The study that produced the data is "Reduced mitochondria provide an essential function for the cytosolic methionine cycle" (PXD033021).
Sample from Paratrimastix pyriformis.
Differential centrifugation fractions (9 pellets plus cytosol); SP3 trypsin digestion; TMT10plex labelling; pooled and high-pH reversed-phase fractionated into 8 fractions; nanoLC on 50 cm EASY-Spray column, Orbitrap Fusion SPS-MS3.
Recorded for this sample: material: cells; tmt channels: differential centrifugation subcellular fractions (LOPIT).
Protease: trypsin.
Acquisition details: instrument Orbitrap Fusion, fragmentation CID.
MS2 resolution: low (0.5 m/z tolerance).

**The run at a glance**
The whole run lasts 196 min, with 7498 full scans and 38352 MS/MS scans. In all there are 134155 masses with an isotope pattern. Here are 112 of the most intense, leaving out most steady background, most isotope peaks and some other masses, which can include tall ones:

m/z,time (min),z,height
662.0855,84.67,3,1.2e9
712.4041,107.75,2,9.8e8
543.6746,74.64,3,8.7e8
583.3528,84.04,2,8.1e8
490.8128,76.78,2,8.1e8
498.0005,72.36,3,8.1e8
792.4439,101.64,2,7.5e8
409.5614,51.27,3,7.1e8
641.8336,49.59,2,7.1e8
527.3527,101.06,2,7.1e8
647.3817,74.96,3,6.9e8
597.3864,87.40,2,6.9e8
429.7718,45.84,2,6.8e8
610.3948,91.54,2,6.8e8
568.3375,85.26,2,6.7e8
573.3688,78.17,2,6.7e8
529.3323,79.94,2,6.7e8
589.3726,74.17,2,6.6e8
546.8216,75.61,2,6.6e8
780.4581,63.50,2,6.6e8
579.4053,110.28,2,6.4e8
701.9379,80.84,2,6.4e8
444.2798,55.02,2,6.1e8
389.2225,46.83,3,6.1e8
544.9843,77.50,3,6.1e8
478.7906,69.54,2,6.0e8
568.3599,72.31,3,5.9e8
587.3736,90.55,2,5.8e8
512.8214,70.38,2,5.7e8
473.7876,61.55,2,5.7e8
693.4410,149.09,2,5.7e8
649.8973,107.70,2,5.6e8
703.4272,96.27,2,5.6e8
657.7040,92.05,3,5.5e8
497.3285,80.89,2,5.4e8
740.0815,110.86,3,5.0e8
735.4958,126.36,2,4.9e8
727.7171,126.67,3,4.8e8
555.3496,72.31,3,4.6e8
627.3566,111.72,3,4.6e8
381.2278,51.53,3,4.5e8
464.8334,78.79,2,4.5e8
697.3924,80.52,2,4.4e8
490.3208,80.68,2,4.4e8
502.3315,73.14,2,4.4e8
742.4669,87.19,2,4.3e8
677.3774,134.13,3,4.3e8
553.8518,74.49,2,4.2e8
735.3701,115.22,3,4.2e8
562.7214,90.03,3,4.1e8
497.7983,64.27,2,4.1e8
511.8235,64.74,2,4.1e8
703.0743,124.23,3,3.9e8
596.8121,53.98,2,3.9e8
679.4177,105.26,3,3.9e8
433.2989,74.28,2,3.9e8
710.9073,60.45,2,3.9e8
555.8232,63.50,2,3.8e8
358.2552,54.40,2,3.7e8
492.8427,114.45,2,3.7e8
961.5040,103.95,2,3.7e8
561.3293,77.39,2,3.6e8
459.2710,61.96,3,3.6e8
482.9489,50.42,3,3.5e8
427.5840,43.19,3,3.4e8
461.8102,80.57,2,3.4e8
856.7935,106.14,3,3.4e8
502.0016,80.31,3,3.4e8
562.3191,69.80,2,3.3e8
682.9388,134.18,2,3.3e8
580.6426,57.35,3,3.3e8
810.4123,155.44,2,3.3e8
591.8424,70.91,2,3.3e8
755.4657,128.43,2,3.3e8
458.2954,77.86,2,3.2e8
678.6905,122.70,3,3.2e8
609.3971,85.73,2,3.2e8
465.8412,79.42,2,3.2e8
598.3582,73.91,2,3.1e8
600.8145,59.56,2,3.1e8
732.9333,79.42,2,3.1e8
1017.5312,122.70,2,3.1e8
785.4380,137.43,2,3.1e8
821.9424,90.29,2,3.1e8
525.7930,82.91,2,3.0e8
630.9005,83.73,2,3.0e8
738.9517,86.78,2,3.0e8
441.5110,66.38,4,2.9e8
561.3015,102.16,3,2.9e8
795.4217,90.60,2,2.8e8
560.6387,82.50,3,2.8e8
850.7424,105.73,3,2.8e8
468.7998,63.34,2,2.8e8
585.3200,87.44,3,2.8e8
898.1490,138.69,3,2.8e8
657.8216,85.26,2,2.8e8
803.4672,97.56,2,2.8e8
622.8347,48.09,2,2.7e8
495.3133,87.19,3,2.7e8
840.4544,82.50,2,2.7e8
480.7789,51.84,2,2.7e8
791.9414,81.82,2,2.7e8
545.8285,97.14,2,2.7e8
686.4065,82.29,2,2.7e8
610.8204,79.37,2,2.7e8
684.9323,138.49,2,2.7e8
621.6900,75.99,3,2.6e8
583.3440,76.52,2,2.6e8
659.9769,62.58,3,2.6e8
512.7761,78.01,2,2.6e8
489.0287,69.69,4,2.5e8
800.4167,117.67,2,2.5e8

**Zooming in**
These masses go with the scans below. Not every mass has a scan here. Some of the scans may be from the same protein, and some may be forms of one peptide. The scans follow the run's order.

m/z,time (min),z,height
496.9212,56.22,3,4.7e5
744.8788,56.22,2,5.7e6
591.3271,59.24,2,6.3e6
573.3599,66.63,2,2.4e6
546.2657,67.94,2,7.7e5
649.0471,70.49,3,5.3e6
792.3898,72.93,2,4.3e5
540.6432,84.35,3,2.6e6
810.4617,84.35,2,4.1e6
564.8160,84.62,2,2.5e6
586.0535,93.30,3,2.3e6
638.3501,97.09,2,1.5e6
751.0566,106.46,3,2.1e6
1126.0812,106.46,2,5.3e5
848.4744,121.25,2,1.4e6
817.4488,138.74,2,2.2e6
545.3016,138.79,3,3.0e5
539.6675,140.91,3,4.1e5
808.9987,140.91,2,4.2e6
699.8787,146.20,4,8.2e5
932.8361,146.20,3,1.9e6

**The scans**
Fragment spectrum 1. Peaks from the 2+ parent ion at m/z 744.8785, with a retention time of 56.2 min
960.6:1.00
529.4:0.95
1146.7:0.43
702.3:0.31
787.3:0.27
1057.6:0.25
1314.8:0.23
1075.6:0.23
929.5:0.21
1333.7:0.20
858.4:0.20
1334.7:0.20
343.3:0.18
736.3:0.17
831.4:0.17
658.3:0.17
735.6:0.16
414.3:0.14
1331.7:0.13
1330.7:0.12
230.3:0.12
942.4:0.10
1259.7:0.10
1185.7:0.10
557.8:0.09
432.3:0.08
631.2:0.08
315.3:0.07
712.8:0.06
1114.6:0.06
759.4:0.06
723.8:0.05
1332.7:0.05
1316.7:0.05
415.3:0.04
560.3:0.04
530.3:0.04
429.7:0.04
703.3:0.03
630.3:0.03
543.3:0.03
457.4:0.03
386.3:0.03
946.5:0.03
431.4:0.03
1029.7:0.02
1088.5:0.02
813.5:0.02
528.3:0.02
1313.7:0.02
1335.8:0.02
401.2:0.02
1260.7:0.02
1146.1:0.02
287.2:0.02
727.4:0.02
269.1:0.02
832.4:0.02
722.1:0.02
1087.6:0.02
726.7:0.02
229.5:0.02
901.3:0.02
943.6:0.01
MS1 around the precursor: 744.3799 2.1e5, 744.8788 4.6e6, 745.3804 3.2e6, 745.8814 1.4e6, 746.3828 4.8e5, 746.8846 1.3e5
Matched peaks: y9 (960.6), b3 (529.4), y11 (1146.7), y7 (702.3), b5 (787.3), b8 (1057.6), b11 (1314.8), y10 (1075.6), b7 (929.5), b6 (858.4), b1 (343.3), y8 (831.4), b4 (658.3), b2 (414.3), y9-18 (942.4), b10 (1185.7), y4 (432.3), y6 (631.2), a1 (315.3), b9 (1114.6), a5 (759.4), y5 (560.3), b3 isotope (530.3), y7 isotope (703.3), a4 (630.3), y5-17 (543.3), a2 (386.3), y8-18 (813.5), y8 isotope (832.4), y9-18 isotope (943.6)
Proposed peptides:
#1 [+229.1629]-LADEEAAQGAER [very strong]
From: Bromodomain adjacent to zinc finger domain protein 1A (PAPYR_677, A0ABQ8UU62)

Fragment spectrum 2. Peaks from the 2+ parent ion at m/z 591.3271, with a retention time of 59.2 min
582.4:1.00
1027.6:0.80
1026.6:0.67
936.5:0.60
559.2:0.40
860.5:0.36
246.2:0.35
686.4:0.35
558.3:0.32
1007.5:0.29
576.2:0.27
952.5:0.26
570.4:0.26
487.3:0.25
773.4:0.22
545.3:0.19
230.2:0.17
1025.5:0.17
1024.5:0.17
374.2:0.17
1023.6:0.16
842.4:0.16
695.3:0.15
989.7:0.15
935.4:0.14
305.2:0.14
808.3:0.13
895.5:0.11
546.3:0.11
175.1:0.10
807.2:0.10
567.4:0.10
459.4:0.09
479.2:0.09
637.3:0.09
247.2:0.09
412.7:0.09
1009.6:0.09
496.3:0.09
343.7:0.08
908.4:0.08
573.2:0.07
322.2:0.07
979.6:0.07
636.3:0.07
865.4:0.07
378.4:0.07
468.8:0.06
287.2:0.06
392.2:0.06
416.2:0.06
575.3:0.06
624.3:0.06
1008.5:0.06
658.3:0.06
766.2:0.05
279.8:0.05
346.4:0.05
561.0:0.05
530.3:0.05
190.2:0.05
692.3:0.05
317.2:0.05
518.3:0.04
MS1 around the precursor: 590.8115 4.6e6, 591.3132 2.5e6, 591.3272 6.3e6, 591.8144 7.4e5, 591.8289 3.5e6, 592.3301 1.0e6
Matched peaks: parent-18^2 (582.4), b7 (860.5), b5 (686.4), b4 (558.3), b8 (1007.5), b3 (487.3), b6 (773.4), b2 (374.2), b7-18 (842.4), y6 (695.3), y2-17 (305.2), y7 (808.3), y8 (895.5), y1 (175.1), a3 (459.4), y4-17 (479.2), y4 (496.3), y2 (322.2), a8 (979.6), b1 (287.2), y3-17 (392.2), y5 (624.3), b8 isotope (1008.5), a5 (658.3), a4 (530.3)
Proposed peptides:
#1 [+229.1629]-GSLAQSSFR [very strong]
From: Ribosome biogenesis protein BMS1 (PAPYR_7840, A0ABQ8UEF3)

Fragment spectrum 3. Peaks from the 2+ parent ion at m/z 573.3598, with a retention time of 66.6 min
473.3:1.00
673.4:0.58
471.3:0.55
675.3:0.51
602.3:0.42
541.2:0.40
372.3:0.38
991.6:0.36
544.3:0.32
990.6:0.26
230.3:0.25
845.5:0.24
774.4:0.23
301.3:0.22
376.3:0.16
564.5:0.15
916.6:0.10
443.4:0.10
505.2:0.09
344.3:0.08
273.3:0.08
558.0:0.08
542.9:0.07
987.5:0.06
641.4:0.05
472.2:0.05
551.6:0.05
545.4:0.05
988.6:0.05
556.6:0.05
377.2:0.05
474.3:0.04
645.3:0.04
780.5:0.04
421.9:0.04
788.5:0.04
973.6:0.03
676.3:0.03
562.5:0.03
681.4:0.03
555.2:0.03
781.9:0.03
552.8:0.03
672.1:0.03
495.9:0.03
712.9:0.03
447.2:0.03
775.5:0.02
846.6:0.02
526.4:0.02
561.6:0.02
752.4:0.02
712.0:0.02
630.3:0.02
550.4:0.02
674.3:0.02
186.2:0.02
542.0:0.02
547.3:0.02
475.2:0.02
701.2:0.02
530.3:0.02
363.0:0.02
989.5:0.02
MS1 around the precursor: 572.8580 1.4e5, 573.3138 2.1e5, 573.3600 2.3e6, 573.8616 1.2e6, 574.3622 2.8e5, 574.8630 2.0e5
Matched peaks: y2 (473.3), b5 (673.4), b3 (471.3), y4 (675.3), b4 (602.3), b2 (372.3), y3 (544.3), y6 (845.5), y5 (774.4), b1 (301.3), y1 (376.3), parent-18^2 (564.5), a3 (443.4), a2 (344.3), a1 (273.3), b3 isotope (472.2), y3 isotope (545.4), y1 isotope (377.2), y2 isotope (474.3), y4 isotope (676.3), y5 isotope (775.5), y6 isotope (846.6), y3-18 (526.4), b6-18 (752.4), b5 isotope (674.3)
Proposed peptides:
#1 [+229.1629]-AAVMAPK[+229.1629] [very strong]
From: Ribosome biogenesis protein BMS1 (PAPYR_7840, A0ABQ8UEF3)

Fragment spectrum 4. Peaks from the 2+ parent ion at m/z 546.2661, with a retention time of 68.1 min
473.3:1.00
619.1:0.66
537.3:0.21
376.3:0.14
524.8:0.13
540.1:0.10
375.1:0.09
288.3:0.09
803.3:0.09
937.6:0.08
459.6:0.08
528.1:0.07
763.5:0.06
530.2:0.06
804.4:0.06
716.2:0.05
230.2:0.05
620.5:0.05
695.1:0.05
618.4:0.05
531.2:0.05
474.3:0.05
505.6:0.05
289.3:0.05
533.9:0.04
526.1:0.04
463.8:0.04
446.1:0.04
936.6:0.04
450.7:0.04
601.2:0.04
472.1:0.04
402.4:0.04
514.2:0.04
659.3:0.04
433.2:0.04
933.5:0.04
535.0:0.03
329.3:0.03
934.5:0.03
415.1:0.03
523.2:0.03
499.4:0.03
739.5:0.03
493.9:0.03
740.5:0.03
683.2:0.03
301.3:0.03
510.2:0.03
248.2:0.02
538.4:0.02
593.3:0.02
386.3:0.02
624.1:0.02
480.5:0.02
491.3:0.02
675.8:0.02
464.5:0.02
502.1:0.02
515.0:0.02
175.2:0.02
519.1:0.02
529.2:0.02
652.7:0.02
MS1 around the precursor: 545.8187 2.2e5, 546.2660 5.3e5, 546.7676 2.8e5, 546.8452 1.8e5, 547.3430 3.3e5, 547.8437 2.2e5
Matched peaks: y2 (473.3), b6 (619.1), parent-18^2 (537.3), y1 (376.3), y6 (803.3), b5-18 (530.2), y6 isotope (804.4), b7 (716.2), y2 isotope (474.3), b6-18 (601.2), y4 (659.3), b4 (433.2), b4-18 (415.1)
Proposed peptides:
#1 [+42.0106]-MDSGDAPK[+229.1629] [very strong]
From: Ribosome biogenesis protein BMS1 (PAPYR_7840, A0ABQ8UEF3)

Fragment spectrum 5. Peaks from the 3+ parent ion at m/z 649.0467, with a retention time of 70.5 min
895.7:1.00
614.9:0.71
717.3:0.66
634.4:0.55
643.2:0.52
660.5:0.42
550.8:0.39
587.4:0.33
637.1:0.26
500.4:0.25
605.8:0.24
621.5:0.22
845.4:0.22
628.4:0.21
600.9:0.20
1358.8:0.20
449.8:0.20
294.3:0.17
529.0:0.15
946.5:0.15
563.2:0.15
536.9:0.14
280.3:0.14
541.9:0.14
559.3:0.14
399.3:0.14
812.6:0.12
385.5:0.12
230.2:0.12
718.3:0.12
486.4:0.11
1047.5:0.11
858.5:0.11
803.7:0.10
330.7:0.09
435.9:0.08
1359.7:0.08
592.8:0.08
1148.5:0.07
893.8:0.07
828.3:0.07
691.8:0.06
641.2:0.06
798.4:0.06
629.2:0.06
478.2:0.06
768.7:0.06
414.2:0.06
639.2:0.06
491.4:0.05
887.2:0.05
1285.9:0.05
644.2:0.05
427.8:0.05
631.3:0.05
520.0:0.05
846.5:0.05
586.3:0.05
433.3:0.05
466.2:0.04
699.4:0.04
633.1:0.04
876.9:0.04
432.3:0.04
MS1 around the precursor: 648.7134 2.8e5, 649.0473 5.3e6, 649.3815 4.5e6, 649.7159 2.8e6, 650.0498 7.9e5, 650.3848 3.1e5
Matched peaks: b7^2 (614.9), y7 (717.3), b8-18^2 (634.4), y6 (660.5), b6^2 (550.8), b1 (587.4), b5^2 (500.4), b7-18^2 (605.8), y8 (845.4), y13 (1358.8), b4^2 (449.8), b1^2 (294.3), y9 (946.5), y5 (563.2), a1 (559.3), b3^2 (399.3), b12^2 (812.6), y7 isotope (718.3), y10 (1047.5), b12-18^2 (803.7), y6^2 (330.7), y13 isotope (1359.7), y11 (1148.5), b9^2 (691.8), y8-18^2 (414.2), b8 (1285.9), y12^2 (631.3), y8 isotope (846.5), y4 (466.2), y7-18 (699.4)
Proposed peptides:
#1 [+229.1629]-K[+229.1629]PLTTTQGPPGSFR [very strong]
From: Ribosome biogenesis protein BMS1 (PAPYR_7840, A0ABQ8UEF3)

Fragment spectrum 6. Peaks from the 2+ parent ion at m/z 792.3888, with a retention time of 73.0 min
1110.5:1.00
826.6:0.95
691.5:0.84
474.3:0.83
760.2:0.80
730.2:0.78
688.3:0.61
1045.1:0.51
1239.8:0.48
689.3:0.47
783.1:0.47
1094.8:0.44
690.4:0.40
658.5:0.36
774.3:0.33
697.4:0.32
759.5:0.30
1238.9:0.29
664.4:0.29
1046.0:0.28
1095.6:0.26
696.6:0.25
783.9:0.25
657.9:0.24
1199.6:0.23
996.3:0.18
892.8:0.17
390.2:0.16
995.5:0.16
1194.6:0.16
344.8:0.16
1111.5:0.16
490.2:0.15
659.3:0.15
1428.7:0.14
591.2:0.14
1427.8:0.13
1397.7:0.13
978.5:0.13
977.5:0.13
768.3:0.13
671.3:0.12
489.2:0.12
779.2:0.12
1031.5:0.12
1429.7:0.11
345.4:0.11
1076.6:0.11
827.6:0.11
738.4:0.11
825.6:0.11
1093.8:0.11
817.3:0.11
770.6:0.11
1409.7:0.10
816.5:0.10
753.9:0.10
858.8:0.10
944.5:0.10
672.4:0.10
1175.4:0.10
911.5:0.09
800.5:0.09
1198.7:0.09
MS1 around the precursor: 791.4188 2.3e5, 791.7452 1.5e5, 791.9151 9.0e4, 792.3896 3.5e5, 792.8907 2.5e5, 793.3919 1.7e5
Matched peaks: b7 (1110.5), y4 (474.3), parent-18^2 (783.1), b1 (390.2), b6 (995.5), y10 (1194.6), b7 isotope (1111.5), b6-17 (978.5), b6-18 (977.5), b4 (768.3), y9 (1031.5), b10 (1409.7), y7 (816.5), y8 (944.5)
Proposed peptides:
#1 [+229.1629]-C[+57.0215]YSQNIDGLER [very strong]
From: NAD-dependent protein deacetylase sirtuin-2 (PAPYR_8209, A0ABQ8UDP1)

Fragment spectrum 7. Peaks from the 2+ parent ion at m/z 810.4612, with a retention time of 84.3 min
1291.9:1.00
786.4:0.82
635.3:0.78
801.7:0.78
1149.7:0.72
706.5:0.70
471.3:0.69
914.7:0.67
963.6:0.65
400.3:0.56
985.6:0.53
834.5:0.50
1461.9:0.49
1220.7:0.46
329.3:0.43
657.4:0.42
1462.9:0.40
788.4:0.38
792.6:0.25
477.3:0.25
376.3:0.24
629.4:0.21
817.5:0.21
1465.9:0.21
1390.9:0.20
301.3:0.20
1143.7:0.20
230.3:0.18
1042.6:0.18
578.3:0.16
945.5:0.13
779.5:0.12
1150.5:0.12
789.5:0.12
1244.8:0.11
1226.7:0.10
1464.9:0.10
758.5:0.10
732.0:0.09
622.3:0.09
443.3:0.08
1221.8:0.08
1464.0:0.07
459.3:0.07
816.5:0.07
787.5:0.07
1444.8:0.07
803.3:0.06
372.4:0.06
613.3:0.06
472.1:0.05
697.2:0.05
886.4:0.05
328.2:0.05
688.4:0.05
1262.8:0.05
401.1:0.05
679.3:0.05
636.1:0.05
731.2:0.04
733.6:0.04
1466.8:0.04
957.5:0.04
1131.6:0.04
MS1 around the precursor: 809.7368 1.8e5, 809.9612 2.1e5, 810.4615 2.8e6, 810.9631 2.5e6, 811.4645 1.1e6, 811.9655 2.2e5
Matched peaks: y10 (1291.9), b5 (786.4), y4 (635.3), parent-18^2 (801.7), y8 (1149.7), y5 (706.5), b3 (471.3), b6 (914.7), y7 (963.6), b2 (400.3), b7 (985.6), y6 (834.5), y9 (1220.7), b1 (329.3), b4 (657.4), y2 (477.3), y1 (376.3), a4 (629.4), y6-17 (817.5), a1 (301.3), b9 (1143.7), b8 (1042.6), y3 (578.3), y7-18 (945.5), b10 (1244.8), b10-18 (1226.7), a5 (758.5), a3 (443.3), y9 isotope (1221.8), y2-18 (459.3), y6-18 (816.5), b5 isotope (787.5), a2 (372.4), b3 isotope (472.1), a6 (886.4), y5-18 (688.4), b2 isotope (401.1), a7 (957.5), y8-18 (1131.6)
Proposed peptides:
#1 [+229.1629]-VAAWEQAGTTK[+229.1629] [very strong]
From: peptidyl-tRNA hydrolase (PAPYR_108, A0ABQ8UUW1)

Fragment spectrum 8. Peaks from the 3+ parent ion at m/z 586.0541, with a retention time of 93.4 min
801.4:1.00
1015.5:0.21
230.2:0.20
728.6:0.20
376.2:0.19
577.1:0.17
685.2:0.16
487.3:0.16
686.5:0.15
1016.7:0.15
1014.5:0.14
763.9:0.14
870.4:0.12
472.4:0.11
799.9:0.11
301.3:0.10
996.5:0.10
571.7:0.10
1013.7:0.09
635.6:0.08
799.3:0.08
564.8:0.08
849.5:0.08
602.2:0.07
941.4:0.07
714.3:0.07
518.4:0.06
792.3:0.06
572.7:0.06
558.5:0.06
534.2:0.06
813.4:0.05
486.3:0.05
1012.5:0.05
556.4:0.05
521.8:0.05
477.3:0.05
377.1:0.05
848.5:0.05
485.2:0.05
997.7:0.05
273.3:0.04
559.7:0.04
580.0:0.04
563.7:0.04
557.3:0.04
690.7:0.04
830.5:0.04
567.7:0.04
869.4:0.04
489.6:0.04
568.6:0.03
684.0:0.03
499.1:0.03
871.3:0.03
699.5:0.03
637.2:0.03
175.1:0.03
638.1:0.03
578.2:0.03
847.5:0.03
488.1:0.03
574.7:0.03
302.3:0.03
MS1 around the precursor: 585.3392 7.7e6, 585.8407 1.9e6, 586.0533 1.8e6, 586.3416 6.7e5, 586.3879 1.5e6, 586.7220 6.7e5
Matched peaks: y8^2 (728.6), y1 (376.2), b6-18^2 or y6-18^2 (577.1), b2 (487.3), y4^2 or y2-17 (472.4), b1 (301.3), y7^2 (635.6), b4 (714.3), b5 (813.4), y1 isotope (377.1), b2 isotope (488.1)
Proposed peptides:
#1 [+229.1629]-AWVQVK[+229.1629]PIK[+229.1629] [very strong]
From: Ribosome biogenesis protein BMS1 (PAPYR_7840, A0ABQ8UEF3)

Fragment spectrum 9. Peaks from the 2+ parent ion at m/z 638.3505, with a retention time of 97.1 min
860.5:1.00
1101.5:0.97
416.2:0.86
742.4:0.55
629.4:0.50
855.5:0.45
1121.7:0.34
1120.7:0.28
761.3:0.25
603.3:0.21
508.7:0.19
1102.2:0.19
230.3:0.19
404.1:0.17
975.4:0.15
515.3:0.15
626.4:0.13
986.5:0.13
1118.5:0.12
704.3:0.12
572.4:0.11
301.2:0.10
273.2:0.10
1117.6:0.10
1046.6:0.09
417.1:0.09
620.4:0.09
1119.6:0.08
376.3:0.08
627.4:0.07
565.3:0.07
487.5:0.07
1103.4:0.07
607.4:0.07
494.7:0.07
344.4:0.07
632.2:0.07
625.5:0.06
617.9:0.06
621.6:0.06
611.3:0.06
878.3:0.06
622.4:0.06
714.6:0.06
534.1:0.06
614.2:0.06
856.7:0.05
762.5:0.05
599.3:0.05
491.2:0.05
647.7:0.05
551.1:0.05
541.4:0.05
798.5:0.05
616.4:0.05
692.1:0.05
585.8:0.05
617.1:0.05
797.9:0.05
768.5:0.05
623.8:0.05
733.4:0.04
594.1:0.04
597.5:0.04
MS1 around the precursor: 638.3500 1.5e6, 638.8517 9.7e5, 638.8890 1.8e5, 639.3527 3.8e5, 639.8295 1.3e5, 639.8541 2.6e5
Matched peaks: y8 (860.5), b9 (1101.5), b2 (416.2), b6 (742.4), b7 (855.5), y7 (761.3), y3-17 (404.1), y9 (975.4), b3 (515.3), b8 (986.5), y6 (704.3), b4 (572.4), b1 (301.2), a1 (273.2), b2 isotope (417.1), b5-18 (611.3), y4 (534.1), y7 isotope (762.5)
Proposed peptides:
#1 [+229.1629]-ADVGGLIMDR [very strong]
From: Ribosome biogenesis protein BMS1 (PAPYR_7840, A0ABQ8UEF3)

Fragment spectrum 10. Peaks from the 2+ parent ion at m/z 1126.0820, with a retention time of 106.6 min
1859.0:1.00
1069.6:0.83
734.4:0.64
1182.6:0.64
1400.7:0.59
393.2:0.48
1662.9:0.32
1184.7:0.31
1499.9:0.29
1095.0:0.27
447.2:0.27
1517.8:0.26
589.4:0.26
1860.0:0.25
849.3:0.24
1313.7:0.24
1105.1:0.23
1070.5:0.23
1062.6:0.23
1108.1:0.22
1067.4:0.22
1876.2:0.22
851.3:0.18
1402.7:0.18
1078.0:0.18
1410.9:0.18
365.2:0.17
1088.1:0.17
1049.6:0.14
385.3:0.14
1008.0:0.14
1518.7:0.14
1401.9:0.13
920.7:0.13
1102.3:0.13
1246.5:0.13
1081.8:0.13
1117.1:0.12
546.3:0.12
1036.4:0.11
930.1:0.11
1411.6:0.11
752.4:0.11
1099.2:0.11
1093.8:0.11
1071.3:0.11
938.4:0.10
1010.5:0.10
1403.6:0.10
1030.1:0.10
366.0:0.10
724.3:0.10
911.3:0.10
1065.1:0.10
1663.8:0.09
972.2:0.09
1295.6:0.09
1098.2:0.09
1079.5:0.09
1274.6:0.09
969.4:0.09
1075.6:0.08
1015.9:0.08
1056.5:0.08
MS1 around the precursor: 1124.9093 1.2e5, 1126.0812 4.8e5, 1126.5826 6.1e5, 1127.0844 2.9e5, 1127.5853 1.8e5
Matched peaks: y15 (1859.0), y8 (1069.6), y5 (734.4), b8 (1182.6), y11 (1400.7), b1 (393.2), y13 (1662.9), y9 (1184.7), y12 (1499.9), y2 (447.2), b11 (1517.8), b3 (589.4), y15 isotope (1860.0), y6 (849.3), y10 (1313.7), y8 isotope (1070.5), b7 (1067.4), b5 (851.3), b10 (1402.7), a1 (365.2), b7-18 (1049.6), b11 isotope (1518.7), parent-18^2 (1117.1), y3 (546.3), y15^2 (930.1), b4 (752.4), b6 (938.4), b10 isotope (1403.6), y13 isotope (1663.8), y10-18 (1295.6)
Proposed peptides:
#1 [+229.1629]-YPVYVSEDGYDTSVAK[+229.1629] [very strong]
From: alpha-1,3-mannosyl-glycoprotein 2-beta-N-acetylglucosaminyltransferase (PAPYR_8739, A0ABQ8UE42)

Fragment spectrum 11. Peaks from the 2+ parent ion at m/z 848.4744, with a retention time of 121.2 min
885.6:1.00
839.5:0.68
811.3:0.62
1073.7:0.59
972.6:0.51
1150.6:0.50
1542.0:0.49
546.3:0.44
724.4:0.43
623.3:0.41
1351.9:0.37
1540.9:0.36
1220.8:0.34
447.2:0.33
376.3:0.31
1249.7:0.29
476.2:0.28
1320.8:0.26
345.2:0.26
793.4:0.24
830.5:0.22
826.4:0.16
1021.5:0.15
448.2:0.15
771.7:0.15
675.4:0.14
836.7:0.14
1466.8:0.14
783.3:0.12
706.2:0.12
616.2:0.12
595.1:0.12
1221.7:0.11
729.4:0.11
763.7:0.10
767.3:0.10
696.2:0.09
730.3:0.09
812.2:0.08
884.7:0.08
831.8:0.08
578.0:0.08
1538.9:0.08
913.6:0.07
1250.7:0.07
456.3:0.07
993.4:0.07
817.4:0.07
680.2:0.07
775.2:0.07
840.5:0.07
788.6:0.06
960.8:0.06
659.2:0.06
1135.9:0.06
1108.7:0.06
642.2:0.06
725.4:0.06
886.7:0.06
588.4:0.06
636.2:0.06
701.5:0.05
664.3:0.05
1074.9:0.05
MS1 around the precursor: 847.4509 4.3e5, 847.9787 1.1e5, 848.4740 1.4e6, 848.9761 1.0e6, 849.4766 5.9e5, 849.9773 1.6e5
Matched peaks: y6 (885.6), parent-18^2 (839.5), b5 (811.3), y8 (1073.7), y7 (972.6), b8 (1150.6), y3 (546.3), b4 (724.4), b3 (623.3), y10 (1351.9), y9 (1220.8), y2 (447.2), y1 (376.3), b9 (1249.7), b2 (476.2), b10 (1320.8), b1 (345.2), b5-18 (793.4), b7 (1021.5), y4 (675.4), a5 (783.3), b4-18 (706.2), a3 (595.1), y9 isotope (1221.7), a4 (696.2), b5 isotope (812.2), b9 isotope (1250.7), y5 (788.6), b4 isotope (725.4), y6 isotope (886.7)
Proposed peptides:
#1 [+229.1629]-DMFTSPLEVAK[+229.1629] [very strong]
From: Ribosome biogenesis protein BMS1 (PAPYR_7840, A0ABQ8UEF3)

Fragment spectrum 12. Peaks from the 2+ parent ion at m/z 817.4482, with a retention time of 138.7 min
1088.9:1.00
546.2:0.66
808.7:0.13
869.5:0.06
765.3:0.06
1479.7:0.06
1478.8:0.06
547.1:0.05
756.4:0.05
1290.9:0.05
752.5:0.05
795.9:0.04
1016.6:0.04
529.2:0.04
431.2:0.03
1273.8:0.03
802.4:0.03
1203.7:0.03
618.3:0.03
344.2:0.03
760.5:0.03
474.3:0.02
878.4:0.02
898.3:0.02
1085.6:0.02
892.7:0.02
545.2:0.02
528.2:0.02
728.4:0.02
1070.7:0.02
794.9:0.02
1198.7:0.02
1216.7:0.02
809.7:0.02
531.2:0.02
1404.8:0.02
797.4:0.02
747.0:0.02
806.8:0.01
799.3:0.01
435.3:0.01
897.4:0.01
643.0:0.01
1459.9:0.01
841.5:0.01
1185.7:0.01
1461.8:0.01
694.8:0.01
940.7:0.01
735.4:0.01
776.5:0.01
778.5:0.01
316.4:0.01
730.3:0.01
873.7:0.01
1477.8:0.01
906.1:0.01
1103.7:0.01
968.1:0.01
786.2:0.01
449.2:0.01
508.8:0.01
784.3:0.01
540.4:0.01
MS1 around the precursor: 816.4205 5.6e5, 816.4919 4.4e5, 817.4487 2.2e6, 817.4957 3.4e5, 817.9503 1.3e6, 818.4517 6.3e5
Matched peaks: b3 (546.2), parent-18^2 (808.7), b6 (869.5), y6 (765.3), b3 isotope (547.1), b5 (756.4), b7 (1016.6), b3-17 (529.2), b2 (431.2), y10 (1203.7), y5 (618.3), b1 (344.2), y7 (878.4), b8-18 (1085.6)
Proposed peptides:
#1 [+229.1629]-NSDPLIFSLGWR [very strong]
From: Ribosome biogenesis protein BMS1 (PAPYR_7840, A0ABQ8UEF3)

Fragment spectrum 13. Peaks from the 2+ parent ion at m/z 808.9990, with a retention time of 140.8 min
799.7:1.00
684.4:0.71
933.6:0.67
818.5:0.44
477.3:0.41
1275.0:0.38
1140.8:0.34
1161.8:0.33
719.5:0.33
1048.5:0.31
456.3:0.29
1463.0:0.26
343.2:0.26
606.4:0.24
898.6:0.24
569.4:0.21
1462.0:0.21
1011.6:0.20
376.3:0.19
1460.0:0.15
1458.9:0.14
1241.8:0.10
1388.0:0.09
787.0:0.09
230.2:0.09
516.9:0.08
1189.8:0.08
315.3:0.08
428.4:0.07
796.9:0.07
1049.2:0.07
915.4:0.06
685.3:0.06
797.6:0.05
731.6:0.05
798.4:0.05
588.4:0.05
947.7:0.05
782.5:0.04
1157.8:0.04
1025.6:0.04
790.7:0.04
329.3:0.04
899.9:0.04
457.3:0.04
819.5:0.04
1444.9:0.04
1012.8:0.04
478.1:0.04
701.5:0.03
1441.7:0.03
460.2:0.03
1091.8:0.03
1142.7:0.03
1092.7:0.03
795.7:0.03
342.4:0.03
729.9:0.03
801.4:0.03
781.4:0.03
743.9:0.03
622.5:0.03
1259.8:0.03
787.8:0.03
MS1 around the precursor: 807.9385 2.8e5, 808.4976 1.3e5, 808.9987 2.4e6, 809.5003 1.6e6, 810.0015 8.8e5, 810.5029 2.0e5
Matched peaks: parent-18^2 (799.7), b4 (684.4), y6 (933.6), y5 (818.5), y2 (477.3), b8 (1140.8), y8 (1161.8), y4 (719.5), y7 (1048.5), b2 (456.3), b1 (343.2), y3 (606.4), b6 (898.6), b3 (569.4), b7 (1011.6), y1 (376.3), b9 (1241.8), a1 (315.3), a2 (428.4), b4 isotope (685.3), y3-18 (588.4), b2 isotope (457.3), y5 isotope (819.5), b7 isotope (1012.8), y2 isotope (478.1), y4-18 (701.5), y5-17 (801.4)
Proposed peptides:
#1 [+229.1629]-LLLDDVLETK[+229.1629] [very strong]
From: Bromodomain adjacent to zinc finger domain protein 1A (PAPYR_677, A0ABQ8UU62)

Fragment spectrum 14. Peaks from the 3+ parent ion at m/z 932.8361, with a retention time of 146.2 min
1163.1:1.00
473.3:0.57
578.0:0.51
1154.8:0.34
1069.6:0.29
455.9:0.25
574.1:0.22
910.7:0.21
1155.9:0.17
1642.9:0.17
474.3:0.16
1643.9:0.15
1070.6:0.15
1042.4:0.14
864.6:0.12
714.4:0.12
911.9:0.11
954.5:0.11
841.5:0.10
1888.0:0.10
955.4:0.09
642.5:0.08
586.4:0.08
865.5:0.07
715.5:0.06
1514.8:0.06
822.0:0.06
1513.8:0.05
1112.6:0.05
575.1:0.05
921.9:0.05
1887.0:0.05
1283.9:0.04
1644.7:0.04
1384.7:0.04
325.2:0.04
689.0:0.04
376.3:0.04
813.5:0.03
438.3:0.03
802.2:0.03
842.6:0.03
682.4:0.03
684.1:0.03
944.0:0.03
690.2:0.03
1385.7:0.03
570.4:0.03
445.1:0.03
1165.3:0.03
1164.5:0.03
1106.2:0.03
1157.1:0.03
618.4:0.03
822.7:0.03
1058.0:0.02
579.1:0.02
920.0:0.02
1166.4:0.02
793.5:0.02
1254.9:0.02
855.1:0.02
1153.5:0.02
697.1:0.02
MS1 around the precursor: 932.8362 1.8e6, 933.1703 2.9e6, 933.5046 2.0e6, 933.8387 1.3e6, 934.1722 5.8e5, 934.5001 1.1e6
Matched peaks: y2 (473.3), y8^2 (578.0), y8 (1154.8), b8 (1069.6), y6^2 (455.9), b3 (574.1), y6 (910.7), y8 isotope (1155.9), b13 (1642.9), y2 isotope (474.3), b13 isotope (1643.9), b8 isotope (1070.6), b17^2 (1042.4), y13^2 (864.6), y4 (714.4), y6 isotope (911.9), b7 (954.5), b6 (841.5), y9^2 (642.5), y3 (586.4), y4 isotope (715.5), b12 isotope (1514.8), b13^2 (822.0), b12 (1513.8), y18^2 (1112.6), b3 isotope (575.1), y14^2 (921.9), b15 (1887.0), y9 (1283.9), b11 (1384.7), y1 (376.3), b6 isotope (842.6), b15^2 (944.0), b11 isotope (1385.7), b18^2 (1106.2), b10-18^2 (618.4), b19-18^2 (1153.5)
Proposed peptides:
#1 [+229.1629]-ESQPGILDPSMEEPFPVQIPK[+229.1629] [very strong]
From: alpha-1,3-mannosyl-glycoprotein 2-beta-N-acetylglucosaminyltransferase (PAPYR_8739, A0ABQ8UE42)

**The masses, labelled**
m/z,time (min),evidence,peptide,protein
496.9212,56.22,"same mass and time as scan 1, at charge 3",[+229.1629]-LADEEAAQGAER,Bromodomain adjacent to zinc finger domain protein 1A (A0ABQ8UU62)
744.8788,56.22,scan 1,[+229.1629]-LADEEAAQGAER,Bromodomain adjacent to zinc finger domain protein 1A (A0ABQ8UU62)
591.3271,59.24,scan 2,[+229.1629]-GSLAQSSFR,Ribosome biogenesis protein BMS1 (A0ABQ8UEF3)
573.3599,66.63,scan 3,[+229.1629]-AAVMAPK[+229.1629],Ribosome biogenesis protein BMS1 (A0ABQ8UEF3)
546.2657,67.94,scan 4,[+42.0106]-MDSGDAPK[+229.1629],Ribosome biogenesis protein BMS1 (A0ABQ8UEF3)
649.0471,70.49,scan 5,[+229.1629]-K[+229.1629]PLTTTQGPPGSFR,Ribosome biogenesis protein BMS1 (A0ABQ8UEF3)
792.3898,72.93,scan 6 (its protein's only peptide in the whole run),[+229.1629]-C[+57.0215]YSQNIDGLER,NAD-dependent protein deacetylase sirtuin-2 (A0ABQ8UDP1) (rests on one peptide)
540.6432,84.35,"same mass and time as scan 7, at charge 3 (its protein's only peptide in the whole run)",[+229.1629]-VAAWEQAGTTK[+229.1629],peptidyl-tRNA hydrolase (A0ABQ8UUW1) (rests on one peptide)
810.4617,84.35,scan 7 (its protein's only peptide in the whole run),[+229.1629]-VAAWEQAGTTK[+229.1629],peptidyl-tRNA hydrolase (A0ABQ8UUW1) (rests on one peptide)
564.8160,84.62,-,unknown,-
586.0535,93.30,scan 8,[+229.1629]-AWVQVK[+229.1629]PIK[+229.1629],Ribosome biogenesis protein BMS1 (A0ABQ8UEF3)
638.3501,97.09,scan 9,[+229.1629]-ADVGGLIMDR,Ribosome biogenesis protein BMS1 (A0ABQ8UEF3)
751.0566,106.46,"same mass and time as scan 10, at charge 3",[+229.1629]-YPVYVSEDGYDTSVAK[+229.1629],"alpha-1,3-mannosyl-glycoprotein 2-beta-N-acetylglucosaminyltransferase (A0ABQ8UE42)"
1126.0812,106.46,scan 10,[+229.1629]-YPVYVSEDGYDTSVAK[+229.1629],"alpha-1,3-mannosyl-glycoprotein 2-beta-N-acetylglucosaminyltransferase (A0ABQ8UE42)"
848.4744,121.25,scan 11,[+229.1629]-DMFTSPLEVAK[+229.1629],Ribosome biogenesis protein BMS1 (A0ABQ8UEF3)
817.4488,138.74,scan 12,[+229.1629]-NSDPLIFSLGWR,Ribosome biogenesis protein BMS1 (A0ABQ8UEF3)
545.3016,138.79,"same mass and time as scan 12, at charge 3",[+229.1629]-NSDPLIFSLGWR,Ribosome biogenesis protein BMS1 (A0ABQ8UEF3)
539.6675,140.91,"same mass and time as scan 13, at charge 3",[+229.1629]-LLLDDVLETK[+229.1629],Bromodomain adjacent to zinc finger domain protein 1A (A0ABQ8UU62)
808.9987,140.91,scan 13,[+229.1629]-LLLDDVLETK[+229.1629],Bromodomain adjacent to zinc finger domain protein 1A (A0ABQ8UU62)
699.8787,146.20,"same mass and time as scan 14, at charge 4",[+229.1629]-ESQPGILDPSMEEPFPVQIPK[+229.1629],"alpha-1,3-mannosyl-glycoprotein 2-beta-N-acetylglucosaminyltransferase (A0ABQ8UE42)"
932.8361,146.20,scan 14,[+229.1629]-ESQPGILDPSMEEPFPVQIPK[+229.1629],"alpha-1,3-mannosyl-glycoprotein 2-beta-N-acetylglucosaminyltransferase (A0ABQ8UE42)"

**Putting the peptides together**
- Scans 1 and 13: 2 peptides of Bromodomain adjacent to zinc finger domain protein 1A (PAPYR_677, A0ABQ8UU62). These scans cover residues 1068-1077 and 1208-1219 of its 1480 residues.
- Scans 2, 3, 4, 5, 8, 9, 11 and 12: 8 peptides of Ribosome biogenesis protein BMS1 (PAPYR_7840, A0ABQ8UEF3). These scans cover residues 1-8, 433-442, 714-720, 1203-1214, 1305-1313, 1351-1361, 1379-1392 and 1409-1417 of its 1594 residues.
- Scans 10 and 14: 2 peptides of alpha-1,3-mannosyl-glycoprotein 2-beta-N-acetylglucosaminyltransferase (PAPYR_8739, A0ABQ8UE42). These scans cover residues 62-82 and 160-175 of its 588 residues.